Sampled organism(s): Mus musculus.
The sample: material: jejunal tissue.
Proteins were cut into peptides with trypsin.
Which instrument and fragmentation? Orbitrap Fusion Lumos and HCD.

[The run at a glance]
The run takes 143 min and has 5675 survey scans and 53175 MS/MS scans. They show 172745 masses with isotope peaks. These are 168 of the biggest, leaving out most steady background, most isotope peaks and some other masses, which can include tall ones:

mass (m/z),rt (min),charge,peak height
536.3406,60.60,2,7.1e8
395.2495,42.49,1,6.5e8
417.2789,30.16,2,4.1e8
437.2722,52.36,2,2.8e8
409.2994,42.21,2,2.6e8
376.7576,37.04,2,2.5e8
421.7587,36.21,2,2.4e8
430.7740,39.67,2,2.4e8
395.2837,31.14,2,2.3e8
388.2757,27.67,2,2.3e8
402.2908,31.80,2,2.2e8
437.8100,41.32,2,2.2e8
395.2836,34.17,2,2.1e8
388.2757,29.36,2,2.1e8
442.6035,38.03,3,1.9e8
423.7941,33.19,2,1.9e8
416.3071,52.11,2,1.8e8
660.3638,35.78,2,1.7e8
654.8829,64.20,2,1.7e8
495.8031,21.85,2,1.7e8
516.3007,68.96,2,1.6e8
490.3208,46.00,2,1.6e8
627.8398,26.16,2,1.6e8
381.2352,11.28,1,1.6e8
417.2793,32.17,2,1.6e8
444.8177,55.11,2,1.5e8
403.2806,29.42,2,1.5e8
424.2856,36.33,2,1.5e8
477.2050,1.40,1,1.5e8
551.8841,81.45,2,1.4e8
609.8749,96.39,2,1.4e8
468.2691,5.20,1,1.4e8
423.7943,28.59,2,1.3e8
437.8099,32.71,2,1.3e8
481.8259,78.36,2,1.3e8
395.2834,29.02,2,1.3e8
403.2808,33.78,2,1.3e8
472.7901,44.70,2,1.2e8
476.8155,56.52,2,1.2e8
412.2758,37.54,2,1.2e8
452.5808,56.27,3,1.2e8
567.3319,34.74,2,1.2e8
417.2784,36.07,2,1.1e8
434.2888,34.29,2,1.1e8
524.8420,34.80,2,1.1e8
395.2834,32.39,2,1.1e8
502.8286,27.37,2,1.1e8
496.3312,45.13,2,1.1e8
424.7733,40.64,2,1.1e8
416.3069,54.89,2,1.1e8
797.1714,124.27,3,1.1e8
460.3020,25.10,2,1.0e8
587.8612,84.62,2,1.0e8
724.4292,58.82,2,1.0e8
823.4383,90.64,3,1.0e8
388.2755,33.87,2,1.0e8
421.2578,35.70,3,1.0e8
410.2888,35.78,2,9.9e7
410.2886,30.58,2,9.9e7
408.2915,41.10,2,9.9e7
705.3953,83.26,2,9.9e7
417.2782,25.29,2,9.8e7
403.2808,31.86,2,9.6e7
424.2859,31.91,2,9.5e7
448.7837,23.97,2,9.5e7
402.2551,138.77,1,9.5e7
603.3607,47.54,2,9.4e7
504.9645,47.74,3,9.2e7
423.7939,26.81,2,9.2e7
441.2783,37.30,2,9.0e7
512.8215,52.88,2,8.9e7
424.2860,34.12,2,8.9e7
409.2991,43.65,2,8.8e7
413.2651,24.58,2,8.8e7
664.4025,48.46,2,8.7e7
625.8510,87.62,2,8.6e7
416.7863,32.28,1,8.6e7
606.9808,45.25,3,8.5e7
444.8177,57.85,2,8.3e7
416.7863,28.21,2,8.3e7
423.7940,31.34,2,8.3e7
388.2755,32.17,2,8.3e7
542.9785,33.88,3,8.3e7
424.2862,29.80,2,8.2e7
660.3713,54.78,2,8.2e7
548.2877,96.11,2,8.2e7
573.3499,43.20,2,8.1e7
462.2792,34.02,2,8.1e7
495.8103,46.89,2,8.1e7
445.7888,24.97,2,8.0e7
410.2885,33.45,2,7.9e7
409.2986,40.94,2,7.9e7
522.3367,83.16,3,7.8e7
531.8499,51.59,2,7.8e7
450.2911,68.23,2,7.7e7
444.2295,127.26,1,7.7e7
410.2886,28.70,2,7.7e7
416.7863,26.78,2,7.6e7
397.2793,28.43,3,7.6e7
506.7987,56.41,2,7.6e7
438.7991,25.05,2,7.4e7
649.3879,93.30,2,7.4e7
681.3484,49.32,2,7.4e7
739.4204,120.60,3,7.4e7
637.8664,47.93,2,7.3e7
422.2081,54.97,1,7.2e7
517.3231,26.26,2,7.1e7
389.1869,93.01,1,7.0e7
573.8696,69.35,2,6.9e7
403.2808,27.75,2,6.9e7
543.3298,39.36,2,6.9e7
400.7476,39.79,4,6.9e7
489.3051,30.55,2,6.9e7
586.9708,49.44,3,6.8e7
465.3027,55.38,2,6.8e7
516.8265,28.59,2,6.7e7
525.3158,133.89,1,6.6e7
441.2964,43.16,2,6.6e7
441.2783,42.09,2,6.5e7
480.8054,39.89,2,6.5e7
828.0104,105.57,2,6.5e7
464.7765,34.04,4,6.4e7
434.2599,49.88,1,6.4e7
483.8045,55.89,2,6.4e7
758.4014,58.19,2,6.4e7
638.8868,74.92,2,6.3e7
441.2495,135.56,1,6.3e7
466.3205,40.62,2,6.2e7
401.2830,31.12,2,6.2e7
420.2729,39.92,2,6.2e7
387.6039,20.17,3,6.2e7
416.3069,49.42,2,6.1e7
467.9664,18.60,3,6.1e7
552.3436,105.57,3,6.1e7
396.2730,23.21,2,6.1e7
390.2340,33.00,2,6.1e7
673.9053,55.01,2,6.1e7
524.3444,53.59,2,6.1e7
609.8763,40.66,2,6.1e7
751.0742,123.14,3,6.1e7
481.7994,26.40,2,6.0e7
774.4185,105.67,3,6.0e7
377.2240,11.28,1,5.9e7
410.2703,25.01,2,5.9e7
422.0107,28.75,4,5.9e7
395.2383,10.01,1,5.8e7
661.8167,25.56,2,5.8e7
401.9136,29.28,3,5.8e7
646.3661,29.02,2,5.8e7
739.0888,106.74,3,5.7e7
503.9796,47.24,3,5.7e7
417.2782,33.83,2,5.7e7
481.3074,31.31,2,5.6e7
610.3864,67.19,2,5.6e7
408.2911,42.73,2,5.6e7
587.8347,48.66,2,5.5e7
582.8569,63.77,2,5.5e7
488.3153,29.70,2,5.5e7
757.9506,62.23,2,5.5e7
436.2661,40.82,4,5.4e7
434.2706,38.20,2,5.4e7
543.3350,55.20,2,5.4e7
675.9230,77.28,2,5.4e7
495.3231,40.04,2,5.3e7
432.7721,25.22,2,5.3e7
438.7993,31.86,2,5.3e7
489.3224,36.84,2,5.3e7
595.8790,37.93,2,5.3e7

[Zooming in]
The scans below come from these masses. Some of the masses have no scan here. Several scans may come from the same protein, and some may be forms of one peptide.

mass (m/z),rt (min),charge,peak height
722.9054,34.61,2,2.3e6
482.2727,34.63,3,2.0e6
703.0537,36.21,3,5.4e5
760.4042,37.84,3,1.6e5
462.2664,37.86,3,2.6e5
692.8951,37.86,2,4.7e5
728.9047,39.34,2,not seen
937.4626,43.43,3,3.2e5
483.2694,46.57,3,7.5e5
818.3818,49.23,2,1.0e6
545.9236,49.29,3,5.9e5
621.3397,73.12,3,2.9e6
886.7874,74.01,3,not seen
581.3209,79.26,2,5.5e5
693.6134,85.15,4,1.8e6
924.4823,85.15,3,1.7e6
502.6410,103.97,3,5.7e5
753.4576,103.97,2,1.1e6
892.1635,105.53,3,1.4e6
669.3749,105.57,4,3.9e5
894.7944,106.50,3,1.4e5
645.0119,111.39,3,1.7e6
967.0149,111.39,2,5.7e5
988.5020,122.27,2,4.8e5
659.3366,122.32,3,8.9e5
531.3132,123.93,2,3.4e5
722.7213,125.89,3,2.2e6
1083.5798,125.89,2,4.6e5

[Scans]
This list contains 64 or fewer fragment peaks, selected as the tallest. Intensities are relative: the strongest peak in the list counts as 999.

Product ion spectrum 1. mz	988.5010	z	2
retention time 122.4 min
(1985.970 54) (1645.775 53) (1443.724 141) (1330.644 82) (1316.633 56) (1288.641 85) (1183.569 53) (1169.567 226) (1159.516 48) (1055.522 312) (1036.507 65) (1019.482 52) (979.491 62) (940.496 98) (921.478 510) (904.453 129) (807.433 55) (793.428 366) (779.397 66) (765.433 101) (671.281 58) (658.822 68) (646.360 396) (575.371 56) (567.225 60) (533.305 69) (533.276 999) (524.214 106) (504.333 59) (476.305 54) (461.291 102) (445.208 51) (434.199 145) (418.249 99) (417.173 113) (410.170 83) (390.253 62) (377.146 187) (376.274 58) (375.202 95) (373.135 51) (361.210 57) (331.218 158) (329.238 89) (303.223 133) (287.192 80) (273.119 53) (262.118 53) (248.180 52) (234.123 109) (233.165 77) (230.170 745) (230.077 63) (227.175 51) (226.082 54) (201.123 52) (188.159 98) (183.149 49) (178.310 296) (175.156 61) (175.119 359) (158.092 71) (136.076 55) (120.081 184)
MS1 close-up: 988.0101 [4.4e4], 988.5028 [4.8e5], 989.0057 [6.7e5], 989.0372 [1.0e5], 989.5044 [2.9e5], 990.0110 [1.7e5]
Peaks accounted for: y1 +R 175.119, y4 +SGD 434.199, y7 +FII 807.433, y8 +N 921.478, y9 +D 1036.507, y10 +F 1183.569, y11 +F 1330.644, y12 +I 1443.724, y14 +SD 1645.775, b1 +[+229.1629]-T 331.218, b2 +S 418.249, b3 +D 533.276, b4 +I 646.360, b5 +F 793.428, b6 +F 940.496, b7 +D 1055.522, b8 +N 1169.567, b9 +F 1316.633, y1-NH3 158.092, y2-NH3 273.119, y4-NH3 417.173, y8-NH3 904.453, y9-NH3 1019.482, a1 303.223, a2 390.253, a5 765.433, a9 1288.641, precursor-H2O(2+) 979.491, internal IS 201.123, internal II 227.175, internal DN 230.077, internal NF-CO 234.123, internal NF 262.118, internal NFI 375.202, internal FDN 377.146, internal FFD 410.170, internal FFDN 524.214, imm(F) 120.081, intact tag 230.170
Leading candidate: [+229.1629]-TSDIFFDNFIISGDR
Conf.: confident, 99%
From: Calnexin (Canx, P35564)

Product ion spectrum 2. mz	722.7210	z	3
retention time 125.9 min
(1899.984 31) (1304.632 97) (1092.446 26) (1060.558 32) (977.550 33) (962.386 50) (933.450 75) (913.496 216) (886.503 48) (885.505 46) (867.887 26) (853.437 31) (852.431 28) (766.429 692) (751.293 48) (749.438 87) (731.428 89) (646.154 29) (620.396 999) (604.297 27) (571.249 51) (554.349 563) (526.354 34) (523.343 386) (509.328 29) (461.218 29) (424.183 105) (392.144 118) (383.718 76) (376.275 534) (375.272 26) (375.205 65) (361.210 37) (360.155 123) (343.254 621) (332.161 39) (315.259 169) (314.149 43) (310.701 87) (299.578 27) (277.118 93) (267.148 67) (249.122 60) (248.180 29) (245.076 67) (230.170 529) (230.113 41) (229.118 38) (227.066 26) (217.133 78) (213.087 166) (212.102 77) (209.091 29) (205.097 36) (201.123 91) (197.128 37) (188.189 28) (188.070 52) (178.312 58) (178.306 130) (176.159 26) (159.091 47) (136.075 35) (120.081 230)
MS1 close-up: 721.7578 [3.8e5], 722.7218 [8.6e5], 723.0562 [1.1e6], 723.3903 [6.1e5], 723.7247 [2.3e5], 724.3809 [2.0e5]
Peaks accounted for: y1 +K[+229.1629] 376.275, y2 +F 523.343, y3 +P 620.396, y3(2+) 310.701, y4 +E 749.438, y6 +DL 977.550, b1 +[+229.1629]-I 343.254, b3 +PN 554.349, b5 +PD 766.429, b6 +F 913.496, b7 +F 1060.558, b9 +ED 1304.632, y4-H2O 731.428, a1 315.259, a3 526.354, a6 885.505, internal DL-CO 201.123, internal PN 212.102, internal PD 213.087, internal ED-H2O 227.066, internal DL 229.118, internal ED 245.076, internal FE-CO 249.122, internal FE 277.118, internal PDF 360.155, internal FED 392.144, internal FFE 424.183, internal PNPDF 571.249, internal PDFFED 751.293, imm(F) 120.081, intact tag 230.170, a6 iso1 886.503
Leading candidate: [+229.1629]-IPNPDFFEDLEPFK[+229.1629]
Conf.: confident, 99%
From: Calnexin (Canx, P35564)

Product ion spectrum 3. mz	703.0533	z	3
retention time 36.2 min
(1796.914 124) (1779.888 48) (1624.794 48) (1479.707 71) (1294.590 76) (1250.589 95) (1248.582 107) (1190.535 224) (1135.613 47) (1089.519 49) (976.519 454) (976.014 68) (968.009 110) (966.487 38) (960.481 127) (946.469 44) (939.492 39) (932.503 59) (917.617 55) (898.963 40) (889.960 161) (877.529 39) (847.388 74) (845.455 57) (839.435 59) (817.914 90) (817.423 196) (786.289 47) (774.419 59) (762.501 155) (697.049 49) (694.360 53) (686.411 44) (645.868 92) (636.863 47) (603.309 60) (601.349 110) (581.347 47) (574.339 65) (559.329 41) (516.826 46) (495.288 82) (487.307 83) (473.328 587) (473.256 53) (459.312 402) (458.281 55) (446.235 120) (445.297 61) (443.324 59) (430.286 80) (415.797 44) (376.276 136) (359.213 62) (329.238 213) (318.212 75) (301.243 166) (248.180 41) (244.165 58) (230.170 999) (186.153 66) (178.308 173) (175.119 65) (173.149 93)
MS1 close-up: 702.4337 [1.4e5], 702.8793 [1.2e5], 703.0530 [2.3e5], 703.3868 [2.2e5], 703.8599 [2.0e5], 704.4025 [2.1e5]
Peaks accounted for: y1 +K[+229.1629] 376.276, y2 +P 473.328, y3(2+) +K[+229.1629] 415.797, y4 +S 917.617, y4(2+) 459.312, y5(2+) +D 516.826, y6(2+) +E 581.347, y7(2+) +E 645.868, y11(2+) 839.435, y12(2+) +T 889.960, b1 +[+229.1629]-V 329.238, b2 +T 430.286, b3 +G 487.307, b4 +S 574.339, b6 +QD 817.423, b7 +E 946.469, b9 +ED 1190.535, b11(2+) +SK[+229.1629] 817.914, y7-H2O(2+) 636.863, a1 301.243, precursor-H2O(3+) 697.049, intact tag 230.170
Leading candidate: [+229.1629]-VTGSQDEEDSK[+229.1629]PK[+229.1629]
Conf.: confident, 99%
From: Calnexin (Canx, P35564)

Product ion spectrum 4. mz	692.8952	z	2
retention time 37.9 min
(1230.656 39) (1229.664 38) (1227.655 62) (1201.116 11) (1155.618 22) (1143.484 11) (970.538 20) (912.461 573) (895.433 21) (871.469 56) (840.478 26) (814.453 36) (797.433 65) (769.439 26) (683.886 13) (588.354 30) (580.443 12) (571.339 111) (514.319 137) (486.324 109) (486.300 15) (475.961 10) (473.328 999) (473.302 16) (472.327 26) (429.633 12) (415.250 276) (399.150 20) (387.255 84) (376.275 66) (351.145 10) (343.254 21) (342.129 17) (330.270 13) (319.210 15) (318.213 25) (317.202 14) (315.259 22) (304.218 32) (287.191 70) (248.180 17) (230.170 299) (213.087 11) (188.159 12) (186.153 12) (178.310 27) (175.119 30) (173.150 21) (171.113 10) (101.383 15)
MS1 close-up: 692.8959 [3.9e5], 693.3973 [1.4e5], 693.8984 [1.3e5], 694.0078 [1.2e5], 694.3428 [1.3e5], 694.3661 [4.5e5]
Peaks accounted for: y1 +K[+229.1629] 376.275, y2 +P 473.328, y3 +D 588.354, y5 +PE 814.453, y6 +G 871.469, y7 +V 970.538, b1 +[+229.1629]-G 287.191, b2 +Q 415.250, b3 +V 514.319, b4 +G 571.339, b6 +PE 797.433, b7 +D 912.461, b7-NH3 895.433, a2 387.255, a3 486.324, a6 769.439, precursor-H2O(2+) 683.886, internal DP 213.087, internal PED 342.129, internal GPED 399.150, intact tag 230.170
Leading candidate: [+229.1629]-GQVGPEDPK[+229.1629]
Conf.: confident, 99%
From: Opioid growth factor receptor (Ogfr, Q99PG2)

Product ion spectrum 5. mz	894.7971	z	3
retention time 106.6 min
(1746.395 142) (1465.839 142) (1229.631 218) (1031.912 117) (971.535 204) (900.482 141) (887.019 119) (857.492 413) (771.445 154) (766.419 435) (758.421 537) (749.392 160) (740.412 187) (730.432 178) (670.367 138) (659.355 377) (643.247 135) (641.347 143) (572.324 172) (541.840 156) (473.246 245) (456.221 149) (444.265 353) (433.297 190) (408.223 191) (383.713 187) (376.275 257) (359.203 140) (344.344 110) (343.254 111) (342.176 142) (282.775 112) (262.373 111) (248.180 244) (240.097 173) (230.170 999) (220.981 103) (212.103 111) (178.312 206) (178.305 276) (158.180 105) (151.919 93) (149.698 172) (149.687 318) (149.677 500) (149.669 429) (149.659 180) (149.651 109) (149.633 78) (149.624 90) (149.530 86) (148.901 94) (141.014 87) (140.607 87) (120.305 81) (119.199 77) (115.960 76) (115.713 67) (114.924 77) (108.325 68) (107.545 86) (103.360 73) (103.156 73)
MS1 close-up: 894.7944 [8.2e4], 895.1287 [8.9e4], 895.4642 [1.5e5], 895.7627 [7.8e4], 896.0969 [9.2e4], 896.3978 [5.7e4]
Peaks accounted for: y3 +PSR 359.203, y4 +N 473.246, y7 +PPV 766.419, y7(2+) 383.713, b2 +[+229.1629]-VD 444.265, b3 +Q 572.324, b4 +S 659.355, b5 +V 758.421, b6 +V 857.492, b7 +N 971.535, b10 +SGN 1229.631, y3-NH3 342.176, y4-NH3 456.221, y7-NH3 749.392, b4-H2O 641.347, b5-H2O 740.412, a5 730.432, internal PPVN 408.223, intact tag 230.170
Leading candidate: [+229.1629]-VDQSVVNSGNLLNDMTPPVNPSR
Conf.: fairly confident, 90%
From: Calnexin (Canx, P35564)

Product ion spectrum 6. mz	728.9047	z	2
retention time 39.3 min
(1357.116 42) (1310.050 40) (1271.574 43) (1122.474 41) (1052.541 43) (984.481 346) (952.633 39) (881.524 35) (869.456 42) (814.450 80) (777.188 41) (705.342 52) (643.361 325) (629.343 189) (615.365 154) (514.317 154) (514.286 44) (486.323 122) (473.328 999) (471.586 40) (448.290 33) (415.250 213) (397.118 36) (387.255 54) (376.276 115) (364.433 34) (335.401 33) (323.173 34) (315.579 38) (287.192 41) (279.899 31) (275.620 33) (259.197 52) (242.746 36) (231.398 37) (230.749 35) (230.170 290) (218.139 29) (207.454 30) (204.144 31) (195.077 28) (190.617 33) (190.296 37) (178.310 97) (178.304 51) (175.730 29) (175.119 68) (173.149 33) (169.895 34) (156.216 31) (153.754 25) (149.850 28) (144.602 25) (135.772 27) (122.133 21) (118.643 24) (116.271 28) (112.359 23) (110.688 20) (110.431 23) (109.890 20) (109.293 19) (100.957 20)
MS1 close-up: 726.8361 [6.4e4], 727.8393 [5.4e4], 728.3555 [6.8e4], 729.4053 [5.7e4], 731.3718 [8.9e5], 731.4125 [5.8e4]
Peaks accounted for: y1 +K[+229.1629] 376.276, y2 +P 473.328, y5 +PED 814.450, b1 +[+229.1629]-G 287.192, b2 +Q 415.250, b3 +V 514.317, b4 +E 643.361, b6 +PE 869.456, b7 +D 984.481, a1 259.197, a2 387.255, a3 486.323, a4 615.365, intact tag 230.170
Leading candidate: [+229.1629]-GQVEPEDPK[+229.1629]
Conf.: confident, 99%
From: Opioid growth factor receptor (Ogfr, Q99PG2)

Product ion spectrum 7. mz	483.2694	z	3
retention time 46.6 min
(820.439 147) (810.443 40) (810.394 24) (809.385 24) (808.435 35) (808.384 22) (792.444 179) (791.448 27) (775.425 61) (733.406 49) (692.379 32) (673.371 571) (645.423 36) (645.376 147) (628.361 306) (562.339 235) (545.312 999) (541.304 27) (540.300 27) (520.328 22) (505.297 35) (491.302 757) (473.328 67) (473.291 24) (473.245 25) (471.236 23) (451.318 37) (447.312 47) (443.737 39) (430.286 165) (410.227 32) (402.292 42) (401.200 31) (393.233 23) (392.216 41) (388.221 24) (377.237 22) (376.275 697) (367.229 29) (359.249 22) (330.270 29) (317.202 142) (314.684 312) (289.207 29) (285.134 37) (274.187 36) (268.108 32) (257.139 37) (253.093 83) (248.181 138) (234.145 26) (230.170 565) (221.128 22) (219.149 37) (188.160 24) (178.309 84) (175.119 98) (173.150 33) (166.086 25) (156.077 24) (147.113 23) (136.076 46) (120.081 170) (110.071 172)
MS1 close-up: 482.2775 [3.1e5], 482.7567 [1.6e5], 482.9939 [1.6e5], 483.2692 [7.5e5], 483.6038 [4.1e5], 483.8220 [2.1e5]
Peaks accounted for: y1 +K[+229.1629] 376.275, y2 +D 491.302, y3 +H 628.361, y3(2+) 314.684, y4 +F 775.425, y4(2+) 388.221, b1 +[+229.1629]-S 317.202, b2 +L 430.286, b3 +D 545.312, b4 +Q 673.371, b5 +F 820.439, y1-NH3 359.249, y2-H2O 473.291, y5-NH3(2+) 443.737, a1 289.207, a2 402.292, a4 645.376, a5 792.444, internal HD 253.093, internal FH-CO 257.139, internal FH 285.134, imm(H) 110.071, imm(F) 120.081, intact tag 230.170
Leading candidate: [+229.1629]-SLDQFHDK[+229.1629]
Conf.: confident, 99%
From: Calnexin (Canx, P35564)

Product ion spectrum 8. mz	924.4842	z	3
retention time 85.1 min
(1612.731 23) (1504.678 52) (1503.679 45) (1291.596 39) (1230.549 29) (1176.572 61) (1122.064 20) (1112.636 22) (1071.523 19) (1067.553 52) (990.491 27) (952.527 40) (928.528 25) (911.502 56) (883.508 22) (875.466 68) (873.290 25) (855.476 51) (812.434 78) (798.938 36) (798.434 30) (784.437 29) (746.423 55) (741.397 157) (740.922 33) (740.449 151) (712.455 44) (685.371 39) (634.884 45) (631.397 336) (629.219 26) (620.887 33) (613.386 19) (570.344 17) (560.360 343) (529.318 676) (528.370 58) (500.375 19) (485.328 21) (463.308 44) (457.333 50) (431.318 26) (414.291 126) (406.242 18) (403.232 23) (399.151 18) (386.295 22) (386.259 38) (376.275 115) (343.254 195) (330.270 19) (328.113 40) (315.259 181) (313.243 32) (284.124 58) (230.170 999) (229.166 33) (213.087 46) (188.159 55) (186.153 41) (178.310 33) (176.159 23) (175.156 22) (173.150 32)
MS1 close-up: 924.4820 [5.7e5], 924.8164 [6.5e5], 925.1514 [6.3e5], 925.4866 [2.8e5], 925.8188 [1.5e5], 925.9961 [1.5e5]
Peaks accounted for: y1 +K[+229.1629] 376.275, y2 +S 463.308, y3 +P 560.360, y4 +A 631.397, y5 +D 746.423, y6 +E 875.466, y7 +D 990.491, y8 +W 1176.572, y9 +D 1291.596, y11 +PD 1503.679, y16(2+) 1122.064, b1 +[+229.1629]-I 343.254, b2 +A 414.291, b3 +D 529.318, b5 +PD 741.397, b6 +A 812.434, b7 +V 911.502, b8(2+) +K[+229.1629] 634.884, b10(2+) +PD 740.922, b11(2+) +D 798.434, y4-H2O 613.386, a1 315.259, a2 386.295, a6 784.437, a7 883.508, internal DP 213.087, internal ADP 284.124, internal DPD 328.113, internal ADPD 399.151, internal VK[+229.1629] 457.333, internal AVK[+229.1629] 528.370, internal K[+229.1629]PD 570.344, internal PDDWD 629.219, internal K[+229.1629]PDD 685.371, internal PDAVK[+229.1629] 740.449, intact tag 230.170, b11(2+) iso1 798.938, y11 iso1 1504.678
Leading candidate: [+229.1629]-IADPDAVK[+229.1629]PDDWDEDAPSK[+229.1629]
Conf.: confident, 99%
From: Calnexin (Canx, P35564)

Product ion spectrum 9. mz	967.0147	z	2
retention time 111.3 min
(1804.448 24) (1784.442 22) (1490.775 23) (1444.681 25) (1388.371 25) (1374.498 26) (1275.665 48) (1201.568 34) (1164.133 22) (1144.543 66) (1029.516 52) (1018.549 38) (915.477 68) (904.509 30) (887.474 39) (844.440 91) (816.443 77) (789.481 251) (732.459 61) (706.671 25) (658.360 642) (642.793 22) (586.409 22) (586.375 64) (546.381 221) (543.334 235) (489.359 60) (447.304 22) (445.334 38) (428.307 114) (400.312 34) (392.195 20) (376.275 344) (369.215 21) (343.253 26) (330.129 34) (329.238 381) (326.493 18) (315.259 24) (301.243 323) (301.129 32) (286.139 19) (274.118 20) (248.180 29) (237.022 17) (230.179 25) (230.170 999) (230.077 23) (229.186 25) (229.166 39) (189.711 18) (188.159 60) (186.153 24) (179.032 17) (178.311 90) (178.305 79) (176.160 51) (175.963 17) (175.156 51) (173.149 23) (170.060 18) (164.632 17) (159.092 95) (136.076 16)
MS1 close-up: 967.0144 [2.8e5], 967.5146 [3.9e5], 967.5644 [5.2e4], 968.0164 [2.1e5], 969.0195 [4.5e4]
Peaks accounted for: y1 +K[+229.1629] 376.275, y2 +L 489.359, y3 +G 546.381, y4 +W 732.459, y5 +G 789.481, y6 +D 904.509, y7 +N 1018.549, y9 +WA 1275.665, b1 +[+229.1629]-V 329.238, b2 +V 428.307, b3 +D 543.334, b4 +D 658.360, b5 +W 844.440, b6 +A 915.477, b7 +N 1029.516, b8 +D 1144.543, b9 +G 1201.568, b11 +WG 1444.681, y6-NH3 887.474, a1 301.243, a2 400.312, a5 816.443, internal ND 230.077, internal GWG 301.129, internal VDD 330.129, imm(W) 159.092, intact tag 230.170
Leading candidate: [+229.1629]-VVDDWANDGWGLK[+229.1629]
Conf.: confident, 99%
From: Calnexin (Canx, P35564)

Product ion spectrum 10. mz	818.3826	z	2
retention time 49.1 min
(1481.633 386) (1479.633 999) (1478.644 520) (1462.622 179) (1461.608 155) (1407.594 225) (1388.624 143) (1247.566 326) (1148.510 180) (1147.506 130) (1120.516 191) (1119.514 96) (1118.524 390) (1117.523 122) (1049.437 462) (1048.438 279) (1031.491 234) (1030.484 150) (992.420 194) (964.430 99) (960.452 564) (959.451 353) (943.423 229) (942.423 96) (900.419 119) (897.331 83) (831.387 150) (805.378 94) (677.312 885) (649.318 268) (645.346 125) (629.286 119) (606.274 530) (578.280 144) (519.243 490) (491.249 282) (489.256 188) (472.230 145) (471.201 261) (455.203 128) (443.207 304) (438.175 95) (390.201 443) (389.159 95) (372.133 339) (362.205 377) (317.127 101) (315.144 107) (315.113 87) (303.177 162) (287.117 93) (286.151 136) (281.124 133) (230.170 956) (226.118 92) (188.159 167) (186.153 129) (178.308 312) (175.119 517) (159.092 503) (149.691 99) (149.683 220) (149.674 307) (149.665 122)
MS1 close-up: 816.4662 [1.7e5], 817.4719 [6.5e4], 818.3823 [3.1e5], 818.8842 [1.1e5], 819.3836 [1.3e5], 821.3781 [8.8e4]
Peaks accounted for: y1 +R 175.119, y2 +Q 303.177, y3 +W 489.256, y5 +GV 645.346, y6 +C[+57.0215] 805.378, y8 +PG 959.451, y9 +A 1030.484, y10 +S 1117.523, b1 +[+229.1629]-C[+57.0215] 390.201, b2 +E 519.243, b3 +S 606.274, b4 +A 677.312, b6 +PG 831.387, b8 +C[+57.0215]G 1048.438, b9 +V 1147.506, y2-NH3 286.151, y3-NH3 472.230, y8-NH3 942.423, a1 362.205, a2 491.249, a3 578.280, a4 649.318, a9 1119.514, internal APG 226.118, internal PGC[+57.0215] 315.113, internal C[+57.0215]GV 317.127, internal PGC[+57.0215]G 372.133, internal PGC[+57.0215]GV 471.201, imm(W) 159.092, intact tag 230.170, b9 iso1 1148.510
Leading candidate: [+229.1629]-C[+57.0215]ESAPGC[+57.0215]GVWQR
Conf.: confident, 99%
From: Calnexin (Canx, P35564)

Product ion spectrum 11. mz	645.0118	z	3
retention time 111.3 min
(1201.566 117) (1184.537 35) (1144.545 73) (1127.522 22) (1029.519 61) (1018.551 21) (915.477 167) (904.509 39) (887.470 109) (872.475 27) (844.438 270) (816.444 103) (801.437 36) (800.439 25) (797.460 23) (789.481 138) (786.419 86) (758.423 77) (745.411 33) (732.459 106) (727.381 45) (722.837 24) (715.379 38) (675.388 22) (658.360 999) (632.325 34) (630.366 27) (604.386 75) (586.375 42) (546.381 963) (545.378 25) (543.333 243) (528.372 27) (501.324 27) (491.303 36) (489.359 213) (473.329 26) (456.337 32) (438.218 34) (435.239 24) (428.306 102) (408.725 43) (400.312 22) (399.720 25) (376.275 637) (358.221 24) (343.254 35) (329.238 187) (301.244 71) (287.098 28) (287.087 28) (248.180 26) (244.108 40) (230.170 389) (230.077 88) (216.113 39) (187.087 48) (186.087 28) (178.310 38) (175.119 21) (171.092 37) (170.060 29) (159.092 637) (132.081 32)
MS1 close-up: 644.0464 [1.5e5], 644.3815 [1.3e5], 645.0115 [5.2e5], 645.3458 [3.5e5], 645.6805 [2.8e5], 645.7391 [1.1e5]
The same neutral mass as scan 9, at another charge and at about the same time. Recurring here: that scan's b9, y1, y2, y3, y4, y5, y6 and y7.
Peaks accounted for: y1 +K[+229.1629] 376.275, y2 +L 489.359, y3 +G 546.381, y4 +W 732.459, y5 +G 789.481, y6 +D 904.509, y7 +N 1018.551, b1 +[+229.1629]-V 329.238, b2 +V 428.306, b3 +D 543.333, b4 +D 658.360, b5 +W 844.438, b6 +A 915.477, b7 +N 1029.519, b8 +D 1144.545, b9 +G 1201.566, y3-H2O 528.372, y4-NH3(2+) 358.221, b8-NH3 1127.522, b9-NH3 1184.537, a1 301.244, a2 400.312, a4 630.366, a5 816.444, internal AN 186.087, internal GW-CO 216.113, internal ND 230.077, internal GW 244.108, internal NDG 287.098, imm(W) 159.092, intact tag 230.170
Leading candidate: [+229.1629]-VVDDWANDGWGLK[+229.1629]
Conf.: confident, 99%
From: Calnexin (Canx, P35564)

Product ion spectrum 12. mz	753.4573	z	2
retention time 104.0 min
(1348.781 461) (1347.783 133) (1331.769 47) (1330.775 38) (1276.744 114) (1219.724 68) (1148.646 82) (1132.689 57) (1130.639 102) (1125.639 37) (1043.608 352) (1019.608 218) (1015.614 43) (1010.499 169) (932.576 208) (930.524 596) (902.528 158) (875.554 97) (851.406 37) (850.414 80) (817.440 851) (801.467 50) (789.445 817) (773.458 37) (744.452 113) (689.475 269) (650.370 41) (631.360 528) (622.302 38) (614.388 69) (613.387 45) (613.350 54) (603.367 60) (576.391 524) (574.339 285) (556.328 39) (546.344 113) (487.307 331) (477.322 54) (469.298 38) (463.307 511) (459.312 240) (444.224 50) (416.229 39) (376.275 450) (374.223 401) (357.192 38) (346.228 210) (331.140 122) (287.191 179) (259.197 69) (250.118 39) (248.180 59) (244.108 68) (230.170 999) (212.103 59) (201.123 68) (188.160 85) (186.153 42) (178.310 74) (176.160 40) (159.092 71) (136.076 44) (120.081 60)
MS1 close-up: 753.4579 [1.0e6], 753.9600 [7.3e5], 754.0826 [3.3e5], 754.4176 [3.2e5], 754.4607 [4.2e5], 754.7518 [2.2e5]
Peaks accounted for: y1 +K[+229.1629] 376.275, y2 +S 463.307, y3 +L 576.391, y4 +I 689.475, y5 +W 875.554, y6 +G 932.576, y7 +S 1019.608, y8 +L 1132.689, y9 +S 1219.724, b1 +[+229.1629]-G 287.191, b2 +S 374.223, b3 +L 487.307, b4 +S 574.339, b5 +G 631.360, b6 +W 817.440, b7 +I 930.524, b8 +L 1043.608, b9 +S 1130.639, b3-H2O 469.298, b4-H2O 556.328, b5-H2O 613.350, a1 259.197, a2 346.228, a3 459.312, a4 546.344, a5 603.367, a6 789.445, a7 902.528, a8 1015.614, precursor-H2O(2+) 744.452, internal SL 201.123, internal GW 244.108, internal SGW 331.140, internal GWI 357.192, internal LSGW 444.224, imm(W) 159.092, intact tag 230.170
Leading candidate: [+229.1629]-GSLSGWILSK[+229.1629]
Conf.: confident, 99%
From: Calnexin (Canx, P35564)

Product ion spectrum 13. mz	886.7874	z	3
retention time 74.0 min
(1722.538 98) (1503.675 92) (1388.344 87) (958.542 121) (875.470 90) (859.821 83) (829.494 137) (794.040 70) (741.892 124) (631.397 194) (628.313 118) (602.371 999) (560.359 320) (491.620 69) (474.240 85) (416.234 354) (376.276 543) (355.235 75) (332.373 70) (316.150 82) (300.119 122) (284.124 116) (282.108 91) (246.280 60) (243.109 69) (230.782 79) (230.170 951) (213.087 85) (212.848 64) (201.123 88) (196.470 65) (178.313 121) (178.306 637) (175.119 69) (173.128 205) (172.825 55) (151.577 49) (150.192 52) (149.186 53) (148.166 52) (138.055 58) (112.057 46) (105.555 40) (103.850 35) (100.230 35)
Against scan 8, this peptide measures about 113.09 Da lighter. Shared peaks include scan 8's y1, y3, y4, y6 and y11. Moved by the same mass, divided by the ion's charge: that scan's b3 to 416.234 (b2 here), b5 to 628.313 (b4 here), b11(2+) to 741.892 (b10(2+) here).
Peaks accounted for: y1 +K[+229.1629] 376.276, y3 +PS 560.359, y4 +A 631.397, y6 +ED 875.470, y11 1503.675, b2 +[+229.1629]-AD 416.234, b4 +PD 628.313, b10(2+) 741.892, internal PDA 284.124, intact tag 230.170
Leading candidate: [+229.1629]-ADPDAVK[+229.1629]PDDWDEDAPSK[+229.1629]
Conf.: fairly confident, 90%
From: Calnexin (Canx, P35564)

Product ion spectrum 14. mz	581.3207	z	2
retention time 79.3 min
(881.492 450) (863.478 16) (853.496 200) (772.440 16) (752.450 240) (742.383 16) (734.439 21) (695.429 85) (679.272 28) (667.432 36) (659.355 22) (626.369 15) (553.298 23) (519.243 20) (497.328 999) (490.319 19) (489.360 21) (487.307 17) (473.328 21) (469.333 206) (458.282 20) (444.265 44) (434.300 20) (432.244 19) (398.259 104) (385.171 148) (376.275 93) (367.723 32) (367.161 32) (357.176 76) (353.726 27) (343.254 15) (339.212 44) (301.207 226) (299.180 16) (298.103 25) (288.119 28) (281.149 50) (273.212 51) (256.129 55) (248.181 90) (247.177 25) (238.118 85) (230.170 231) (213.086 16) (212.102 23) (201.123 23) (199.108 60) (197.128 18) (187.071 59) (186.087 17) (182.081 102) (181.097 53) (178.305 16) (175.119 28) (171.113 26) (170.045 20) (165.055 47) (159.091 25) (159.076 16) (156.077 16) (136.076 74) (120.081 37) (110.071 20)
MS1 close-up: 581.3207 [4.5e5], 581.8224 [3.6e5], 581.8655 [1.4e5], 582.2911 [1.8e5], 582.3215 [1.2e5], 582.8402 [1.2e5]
Peaks accounted for: y1 +Y 182.081, y2 +V 281.149, b1 +[+229.1629]-A 301.207, b2 +P 398.259, b3 +V 497.328, b5 +PT 695.429, b6 +G 752.450, b7 +E 881.492, b6-H2O 734.439, b7-H2O 863.478, a1 273.212, a3 469.333, a5 667.432, a7 853.496, internal TG 159.076, internal PT-CO 171.113, internal PT-H2O 181.097, internal GE 187.071, internal PV 197.128, internal PT 199.108, internal PTG-H2O 238.118, internal PTG 256.129, internal TGE 288.119, internal PTGE 385.171, imm(Y) 136.076, intact tag 230.170
Leading candidate: [+229.1629]-APVPTGEVY
Conf.: confident, 99%
From: Calnexin (Canx, P35564)

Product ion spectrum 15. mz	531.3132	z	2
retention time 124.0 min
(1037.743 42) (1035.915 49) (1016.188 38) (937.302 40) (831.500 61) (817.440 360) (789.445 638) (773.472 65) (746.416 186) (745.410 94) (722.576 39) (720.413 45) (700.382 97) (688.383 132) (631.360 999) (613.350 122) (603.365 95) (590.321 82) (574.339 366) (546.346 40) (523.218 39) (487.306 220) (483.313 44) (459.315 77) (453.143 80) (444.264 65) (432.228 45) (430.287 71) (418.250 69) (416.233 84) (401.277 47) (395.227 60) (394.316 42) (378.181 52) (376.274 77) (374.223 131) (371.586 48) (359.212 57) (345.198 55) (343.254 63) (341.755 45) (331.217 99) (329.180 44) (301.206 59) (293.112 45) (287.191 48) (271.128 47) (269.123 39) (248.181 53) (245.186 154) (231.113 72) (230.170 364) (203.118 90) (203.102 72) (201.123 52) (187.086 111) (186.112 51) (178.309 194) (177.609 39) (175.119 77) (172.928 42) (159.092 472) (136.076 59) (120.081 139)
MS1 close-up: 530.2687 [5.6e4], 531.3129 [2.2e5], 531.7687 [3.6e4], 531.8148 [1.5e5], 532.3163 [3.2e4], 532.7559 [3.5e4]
Compared with scan 12, the neutral mass is about 444.29 Da lighter. Shared peaks include that scan's b1, b2, b3, b4, b5 and b6. Shifted by that mass: that scan's y4 to 245.186 (y2 here).
Peaks accounted for: y2 +IL 245.186, b1 +[+229.1629]-G 287.191, b2 +S 374.223, b3 +L 487.306, b4 +S 574.339, b5 +G 631.360, b6 +W 817.440, b5-H2O 613.350, a3 459.315, a4 546.346, a5 603.365, a6 789.445, imm(W) 159.092, intact tag 230.170
Leading candidate: [+229.1629]-GSLSGWIL
Conf.: confident, 98%
From: Calnexin (Canx, P35564)

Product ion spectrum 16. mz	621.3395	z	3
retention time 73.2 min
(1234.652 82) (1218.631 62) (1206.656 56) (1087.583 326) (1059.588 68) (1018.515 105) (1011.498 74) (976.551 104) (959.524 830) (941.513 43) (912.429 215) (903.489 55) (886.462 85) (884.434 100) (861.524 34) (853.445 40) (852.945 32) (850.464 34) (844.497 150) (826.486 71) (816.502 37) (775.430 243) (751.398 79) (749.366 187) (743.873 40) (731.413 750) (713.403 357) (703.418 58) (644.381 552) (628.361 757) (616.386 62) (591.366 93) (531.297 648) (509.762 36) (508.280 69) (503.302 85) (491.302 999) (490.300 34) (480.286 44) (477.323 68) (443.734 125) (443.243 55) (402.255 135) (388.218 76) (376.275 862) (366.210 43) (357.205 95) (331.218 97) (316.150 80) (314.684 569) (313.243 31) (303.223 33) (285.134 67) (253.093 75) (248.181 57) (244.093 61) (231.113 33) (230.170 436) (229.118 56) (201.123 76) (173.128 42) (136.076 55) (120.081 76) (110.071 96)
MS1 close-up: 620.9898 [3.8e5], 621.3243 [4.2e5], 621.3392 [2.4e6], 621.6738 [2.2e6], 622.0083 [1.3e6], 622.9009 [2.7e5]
Relative to scan 7, this peptide measures about 414.21 Da heavier. The peaks in common include scan 7's y1, y2, y3, y3(2+), y4 and y4(2+). Moved by the same mass: that scan's b1 to 731.413 (b5 here), b2 to 844.497 (b6 here), b3 to 959.524 (b7 here), b4 to 1087.583 (b8 here), b5 to 1234.652 (b9 here).
Peaks accounted for: y1 +K[+229.1629] 376.275, y2 +D 491.302, y3 +H 628.361, y3(2+) 314.684, y4 +F 775.430, y4(2+) 388.218, y5 +Q 903.489, y6 +D 1018.515, y6(2+) 509.762, y8 +SL 1218.631, b1 +[+229.1629]-T 331.218, b2 +A 402.255, b3 +E 531.297, b4 +L 644.381, b5 +S 731.413, b6 +L 844.497, b7 +D 959.524, b8 +Q 1087.583, b9 +F 1234.652, b11(2+) +HD 743.873, y5-NH3 886.462, y5-H2O(2+) 443.243, y5-NH3(2+) 443.734, b5-H2O 713.403, b6-H2O 826.486, b7-H2O 941.513, a1 303.223, a3 503.302, a4 616.386, a5 703.418, a6 816.502, a8 1059.588, a9 1206.656, internal LS-CO 173.128, internal LS 201.123, internal LD 229.118, internal DQ 244.093, internal HD 253.093, internal FH 285.134, internal SLD 316.150, imm(H) 110.071, imm(F) 120.081, intact tag 230.170
Leading candidate: [+229.1629]-TAELSLDQFHDK[+229.1629]
Conf.: confident, 99%
From: Calnexin (Canx, P35564)

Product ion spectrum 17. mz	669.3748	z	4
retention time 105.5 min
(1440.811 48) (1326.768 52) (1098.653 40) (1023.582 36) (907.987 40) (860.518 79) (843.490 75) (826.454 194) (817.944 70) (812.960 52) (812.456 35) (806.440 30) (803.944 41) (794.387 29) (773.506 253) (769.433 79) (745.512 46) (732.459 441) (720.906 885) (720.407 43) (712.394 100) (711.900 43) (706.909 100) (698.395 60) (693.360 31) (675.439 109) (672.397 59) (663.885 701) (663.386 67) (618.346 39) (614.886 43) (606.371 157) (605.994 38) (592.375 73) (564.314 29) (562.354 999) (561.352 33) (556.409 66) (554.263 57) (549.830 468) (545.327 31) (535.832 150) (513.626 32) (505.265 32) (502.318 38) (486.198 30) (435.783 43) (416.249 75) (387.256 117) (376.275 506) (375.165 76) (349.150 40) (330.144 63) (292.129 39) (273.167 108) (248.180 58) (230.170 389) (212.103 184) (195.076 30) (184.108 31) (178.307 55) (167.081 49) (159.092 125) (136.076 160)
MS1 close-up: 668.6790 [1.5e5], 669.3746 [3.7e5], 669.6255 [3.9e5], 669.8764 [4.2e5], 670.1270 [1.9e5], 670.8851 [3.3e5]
Peaks accounted for: y1 +K[+229.1629] 376.275, y2 +W 562.354, y3 +I 675.439, y4 +G 732.459, y5 +Q 860.518, y6 +Y 1023.582, b1 +[+229.1629]-W 416.249, b2 +K[+229.1629] 773.506, b2(2+) 387.256, b3(2+) +P 435.783, b5 +PM 1098.653, b5(2+) 549.830, b6(2+) +I 606.371, b7 +D 1326.768, b7(2+) 663.885, b8 +N 1440.811, b8(2+) 720.906, b9(2+) +P 769.433, b10(2+) +N 826.454, b11(2+) +Y 907.987, y2-NH3 545.327, y2-NH3(2+) 273.167, y5-NH3 843.490, b8-H2O(2+) 711.900, b8-NH3(2+) 712.394, b10-NH3(2+) 817.944, a2 745.512, internal NP-CO 184.108, internal NP 212.103, internal YQ 292.129, internal YQG 349.150, internal PNY 375.165, internal PPMID 554.263, imm(Y) 136.076, imm(W) 159.092, intact tag 230.170
Leading candidate: [+229.1629]-WK[+229.1629]PPMIDNPNYQGIWK[+229.1629]
Conf.: confident, 99%
From: Calnexin (Canx, P35564)

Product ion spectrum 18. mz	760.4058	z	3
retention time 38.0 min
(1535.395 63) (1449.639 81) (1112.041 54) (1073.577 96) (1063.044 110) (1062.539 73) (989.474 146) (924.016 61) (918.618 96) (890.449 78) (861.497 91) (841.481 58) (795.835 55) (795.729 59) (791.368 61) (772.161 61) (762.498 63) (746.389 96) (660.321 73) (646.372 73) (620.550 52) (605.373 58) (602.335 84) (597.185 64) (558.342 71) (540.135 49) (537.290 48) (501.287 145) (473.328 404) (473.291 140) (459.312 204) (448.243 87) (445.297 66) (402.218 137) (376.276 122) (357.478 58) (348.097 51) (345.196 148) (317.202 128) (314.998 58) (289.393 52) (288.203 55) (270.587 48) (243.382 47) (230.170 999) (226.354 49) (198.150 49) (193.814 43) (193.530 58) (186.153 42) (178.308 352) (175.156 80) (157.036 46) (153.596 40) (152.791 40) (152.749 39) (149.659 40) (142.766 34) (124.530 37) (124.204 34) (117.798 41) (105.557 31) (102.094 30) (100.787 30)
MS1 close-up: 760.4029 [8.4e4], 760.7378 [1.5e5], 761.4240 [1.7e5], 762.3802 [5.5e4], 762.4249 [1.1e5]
Relative to scan 3, the neutral mass is about 172.06 Da heavier. Recurring here: scan 3's y1, y2 and y4(2+). Moved by the same mass: scan 3's b1 to 501.287 (b3 here), b2 to 602.335 (b4 here), b4 to 746.389 (b6 here), b6 to 989.474 (b8 here).
Peaks accounted for: y1 +K[+229.1629] 376.276, y2 +P 473.328, y4(2+) +SK[+229.1629] 459.312, b1 +[+229.1629]-D 345.196, b2 +G 402.218, b3 +V 501.287, b4 +T 602.335, b6 +GS 746.389, b8 +QD 989.474, a1 317.202, a3 473.291, intact tag 230.170
Leading candidate: [+229.1629]-DGVTGSQDEEDSK[+229.1629]PK[+229.1629]
Conf.: confident, 99%
From: Calnexin (Canx, P35564)

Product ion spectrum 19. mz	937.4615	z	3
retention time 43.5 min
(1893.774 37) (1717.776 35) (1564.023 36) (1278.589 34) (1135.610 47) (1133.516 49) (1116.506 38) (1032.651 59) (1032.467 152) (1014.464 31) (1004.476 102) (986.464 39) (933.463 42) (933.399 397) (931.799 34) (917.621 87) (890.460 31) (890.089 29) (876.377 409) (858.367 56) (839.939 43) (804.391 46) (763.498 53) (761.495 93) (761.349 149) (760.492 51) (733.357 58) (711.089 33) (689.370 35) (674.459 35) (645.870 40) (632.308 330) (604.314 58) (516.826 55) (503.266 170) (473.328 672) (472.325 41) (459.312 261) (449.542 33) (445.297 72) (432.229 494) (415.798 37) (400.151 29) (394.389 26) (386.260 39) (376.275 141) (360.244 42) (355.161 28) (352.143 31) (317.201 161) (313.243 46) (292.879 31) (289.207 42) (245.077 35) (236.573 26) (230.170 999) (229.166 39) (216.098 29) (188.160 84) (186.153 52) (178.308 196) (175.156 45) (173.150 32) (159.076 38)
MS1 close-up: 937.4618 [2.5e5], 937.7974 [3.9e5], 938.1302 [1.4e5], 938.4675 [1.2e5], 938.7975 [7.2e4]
Against scan 18, the neutral mass is about 531.17 Da heavier. Shared peaks include that scan's y1, y2 and y4(2+). Moved by the same mass: scan 18's b1 to 876.377 (b6 here), b2 to 933.399 (b7 here), b3 to 1032.467 (b8 here), b4 to 1133.516 (b9 here).
Peaks accounted for: y1 +K[+229.1629] 376.275, y2 +P 473.328, y3(2+) +K[+229.1629] 415.798, y4 +S 917.621, y4(2+) 459.312, y5 +D 1032.651, y5(2+) 516.826, y7(2+) +EE 645.870, b1 +[+229.1629]-S 317.201, b2 +D 432.229, b3 +A 503.266, b4 +E 632.308, b5 +E 761.349, b6 +D 876.377, b7 +G 933.399, b8 +V 1032.467, b9 +T 1133.516, b16 1893.774, b6-H2O 858.367, b8-H2O 1014.464, a1 289.207, a4 604.314, a5 733.357, a8 1004.476, internal TG 159.076, internal SQ 216.098, internal ED 245.077, internal SK[+229.1629] 445.297, internal EDSK[+229.1629] 689.370, intact tag 230.170
Leading candidate: [+229.1629]-SDAEEDGVTGSQDEEDSK[+229.1629]PK[+229.1629]
Conf.: confident, 99%
From: Calnexin (Canx, P35564)

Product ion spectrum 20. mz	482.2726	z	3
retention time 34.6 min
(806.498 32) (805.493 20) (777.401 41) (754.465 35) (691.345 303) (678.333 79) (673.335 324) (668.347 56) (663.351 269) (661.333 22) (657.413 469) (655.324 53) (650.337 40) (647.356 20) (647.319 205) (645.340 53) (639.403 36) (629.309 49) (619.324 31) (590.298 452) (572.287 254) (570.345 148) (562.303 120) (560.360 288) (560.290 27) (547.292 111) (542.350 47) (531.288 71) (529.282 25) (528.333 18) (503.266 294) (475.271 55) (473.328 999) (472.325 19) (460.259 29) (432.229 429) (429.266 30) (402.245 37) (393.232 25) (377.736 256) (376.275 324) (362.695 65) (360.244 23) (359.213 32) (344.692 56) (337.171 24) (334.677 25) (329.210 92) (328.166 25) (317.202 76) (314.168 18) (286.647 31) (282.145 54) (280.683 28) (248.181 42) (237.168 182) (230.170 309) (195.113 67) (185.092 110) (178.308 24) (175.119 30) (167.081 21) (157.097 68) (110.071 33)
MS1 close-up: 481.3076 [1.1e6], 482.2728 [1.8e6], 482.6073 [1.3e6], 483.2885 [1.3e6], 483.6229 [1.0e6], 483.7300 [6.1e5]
Peaks accounted for: y1 +K[+229.1629] 376.275, y2 +P 473.328, y2(2+) 237.168, y3 +S 560.360, y3(2+) 280.683, y4 +P 657.413, y4(2+) 329.210, y5 +P 754.465, y5(2+) 377.736, b1 +[+229.1629]-S 317.202, b2 +D 432.229, b3 +A 503.266, b4 +S 590.298, b5 +T 691.345, y3-H2O 542.350, y4-H2O 639.403, b4-H2O 572.287, b5-H2O 673.335, a3 475.271, a4 562.303, a5 663.351, internal PS-CO 157.097, internal PS-H2O 167.081, internal PS 185.092, internal PP 195.113, internal PPS 282.145, intact tag 230.170
Leading candidate: [+229.1629]-SDASTPPSPK[+229.1629]
Conf.: confident, 99%
From: Calnexin (Canx, P35564)

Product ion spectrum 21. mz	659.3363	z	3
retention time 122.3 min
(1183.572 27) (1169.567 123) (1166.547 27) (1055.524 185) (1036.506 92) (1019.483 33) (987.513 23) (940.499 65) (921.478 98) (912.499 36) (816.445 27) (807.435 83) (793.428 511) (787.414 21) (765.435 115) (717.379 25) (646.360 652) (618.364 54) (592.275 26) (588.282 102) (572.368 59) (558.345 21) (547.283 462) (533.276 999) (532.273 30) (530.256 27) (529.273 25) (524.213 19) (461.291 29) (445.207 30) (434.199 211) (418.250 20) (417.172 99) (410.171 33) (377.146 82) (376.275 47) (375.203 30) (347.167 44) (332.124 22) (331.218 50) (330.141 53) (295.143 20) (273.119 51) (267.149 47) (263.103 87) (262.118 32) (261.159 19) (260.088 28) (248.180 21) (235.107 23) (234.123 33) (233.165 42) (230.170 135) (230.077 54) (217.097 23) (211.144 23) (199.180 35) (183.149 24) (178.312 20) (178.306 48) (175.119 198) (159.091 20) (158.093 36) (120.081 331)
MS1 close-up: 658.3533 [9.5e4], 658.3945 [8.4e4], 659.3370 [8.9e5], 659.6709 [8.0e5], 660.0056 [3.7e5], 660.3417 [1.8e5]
The same neutral mass as scan 1, at another charge and at about the same time. Recurring here: that scan's b7, b8, y1, y4, y7, y8, y9 and y10.
Peaks accounted for: y1 +R 175.119, y3 +GD 347.167, y4 +S 434.199, y5 +I 547.283, y7 +FI 807.435, y8 +N 921.478, y9 +D 1036.506, y10 +F 1183.572, b1 +[+229.1629]-T 331.218, b2 +S 418.250, b3 +D 533.276, b4 +I 646.360, b5 +F 793.428, b6 +F 940.499, b7 +D 1055.524, b8 +N 1169.567, y1-NH3 158.093, y2-NH3 273.119, y3-NH3 330.141, y4-NH3 417.172, y5-H2O 529.273, y5-NH3 530.256, y9-NH3 1019.483, y10-NH3 1166.547, a4 618.364, a5 765.435, a6 912.499, internal DN 230.077, internal IF-CO 233.165, internal NF-CO 234.123, internal FD-CO 235.107, internal SGD 260.088, internal IF 261.159, internal NF 262.118, internal FD 263.103, internal FF-CO 267.149, internal FF 295.143, internal NFI 375.203, internal FDN 377.146, internal FFD 410.171, internal FFDN 524.213, imm(F) 120.081, intact tag 230.170
Leading candidate: [+229.1629]-TSDIFFDNFIISGDR
Conf.: confident, 99%
From: Calnexin (Canx, P35564)

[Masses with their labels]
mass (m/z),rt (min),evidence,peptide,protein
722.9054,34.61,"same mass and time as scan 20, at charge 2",[+229.1629]-SDASTPPSPK[+229.1629],Canx
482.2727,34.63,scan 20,[+229.1629]-SDASTPPSPK[+229.1629],Canx
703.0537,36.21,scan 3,[+229.1629]-VTGSQDEEDSK[+229.1629]PK[+229.1629],Canx
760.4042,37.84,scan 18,[+229.1629]-DGVTGSQDEEDSK[+229.1629]PK[+229.1629],Canx
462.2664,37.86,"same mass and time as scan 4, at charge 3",[+229.1629]-GQVGPEDPK[+229.1629],Ogfr
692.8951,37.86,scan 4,[+229.1629]-GQVGPEDPK[+229.1629],Ogfr
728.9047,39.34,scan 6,[+229.1629]-GQVEPEDPK[+229.1629],Ogfr
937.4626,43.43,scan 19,[+229.1629]-SDAEEDGVTGSQDEEDSK[+229.1629]PK[+229.1629],Canx
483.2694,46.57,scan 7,[+229.1629]-SLDQFHDK[+229.1629],Canx
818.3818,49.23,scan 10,[+229.1629]-C[+57.0215]ESAPGC[+57.0215]GVWQR,Canx
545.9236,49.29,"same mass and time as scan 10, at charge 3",[+229.1629]-C[+57.0215]ESAPGC[+57.0215]GVWQR,Canx
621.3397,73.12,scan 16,[+229.1629]-TAELSLDQFHDK[+229.1629],Canx
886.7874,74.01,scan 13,[+229.1629]-ADPDAVK[+229.1629]PDDWDEDAPSK[+229.1629],Canx
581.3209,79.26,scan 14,[+229.1629]-APVPTGEVY,Canx
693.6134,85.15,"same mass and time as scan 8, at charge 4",[+229.1629]-IADPDAVK[+229.1629]PDDWDEDAPSK[+229.1629],Canx
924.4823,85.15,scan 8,[+229.1629]-IADPDAVK[+229.1629]PDDWDEDAPSK[+229.1629],Canx
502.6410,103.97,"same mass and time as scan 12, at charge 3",[+229.1629]-GSLSGWILSK[+229.1629],Canx
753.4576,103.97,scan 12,[+229.1629]-GSLSGWILSK[+229.1629],Canx
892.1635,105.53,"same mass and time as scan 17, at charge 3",[+229.1629]-WK[+229.1629]PPMIDNPNYQGIWK[+229.1629],Canx
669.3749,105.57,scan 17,[+229.1629]-WK[+229.1629]PPMIDNPNYQGIWK[+229.1629],Canx
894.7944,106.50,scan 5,[+229.1629]-VDQSVVNSGNLLNDMTPPVNPSR,Canx
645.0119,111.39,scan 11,[+229.1629]-VVDDWANDGWGLK[+229.1629],Canx
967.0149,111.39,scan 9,[+229.1629]-VVDDWANDGWGLK[+229.1629],Canx
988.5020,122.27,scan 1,[+229.1629]-TSDIFFDNFIISGDR,Canx
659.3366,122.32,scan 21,[+229.1629]-TSDIFFDNFIISGDR,Canx
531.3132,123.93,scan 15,[+229.1629]-GSLSGWIL,Canx
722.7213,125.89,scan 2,[+229.1629]-IPNPDFFEDLEPFK[+229.1629],Canx
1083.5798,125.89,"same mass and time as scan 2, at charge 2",[+229.1629]-IPNPDFFEDLEPFK[+229.1629],Canx

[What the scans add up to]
- Scans 1, 2, 3, 5, 7, 8, 9, 10, 11, 12, 13, 14, 15, 16, 17, 18, 19, 20 and 21: 17 peptides of Calnexin (Canx, P35564). These scans cover residues 49-58, 63-71, 79-88, 172-183, 253-275, 294-312, 361-372, 384-399, 403-416, 431-445, 447-459 and 553-572 of its 591 residues.
- Scans 4 and 6: 2 peptides of Opioid growth factor receptor (Ogfr, Q99PG2). These scans cover residues 509-526 of its 633 residues.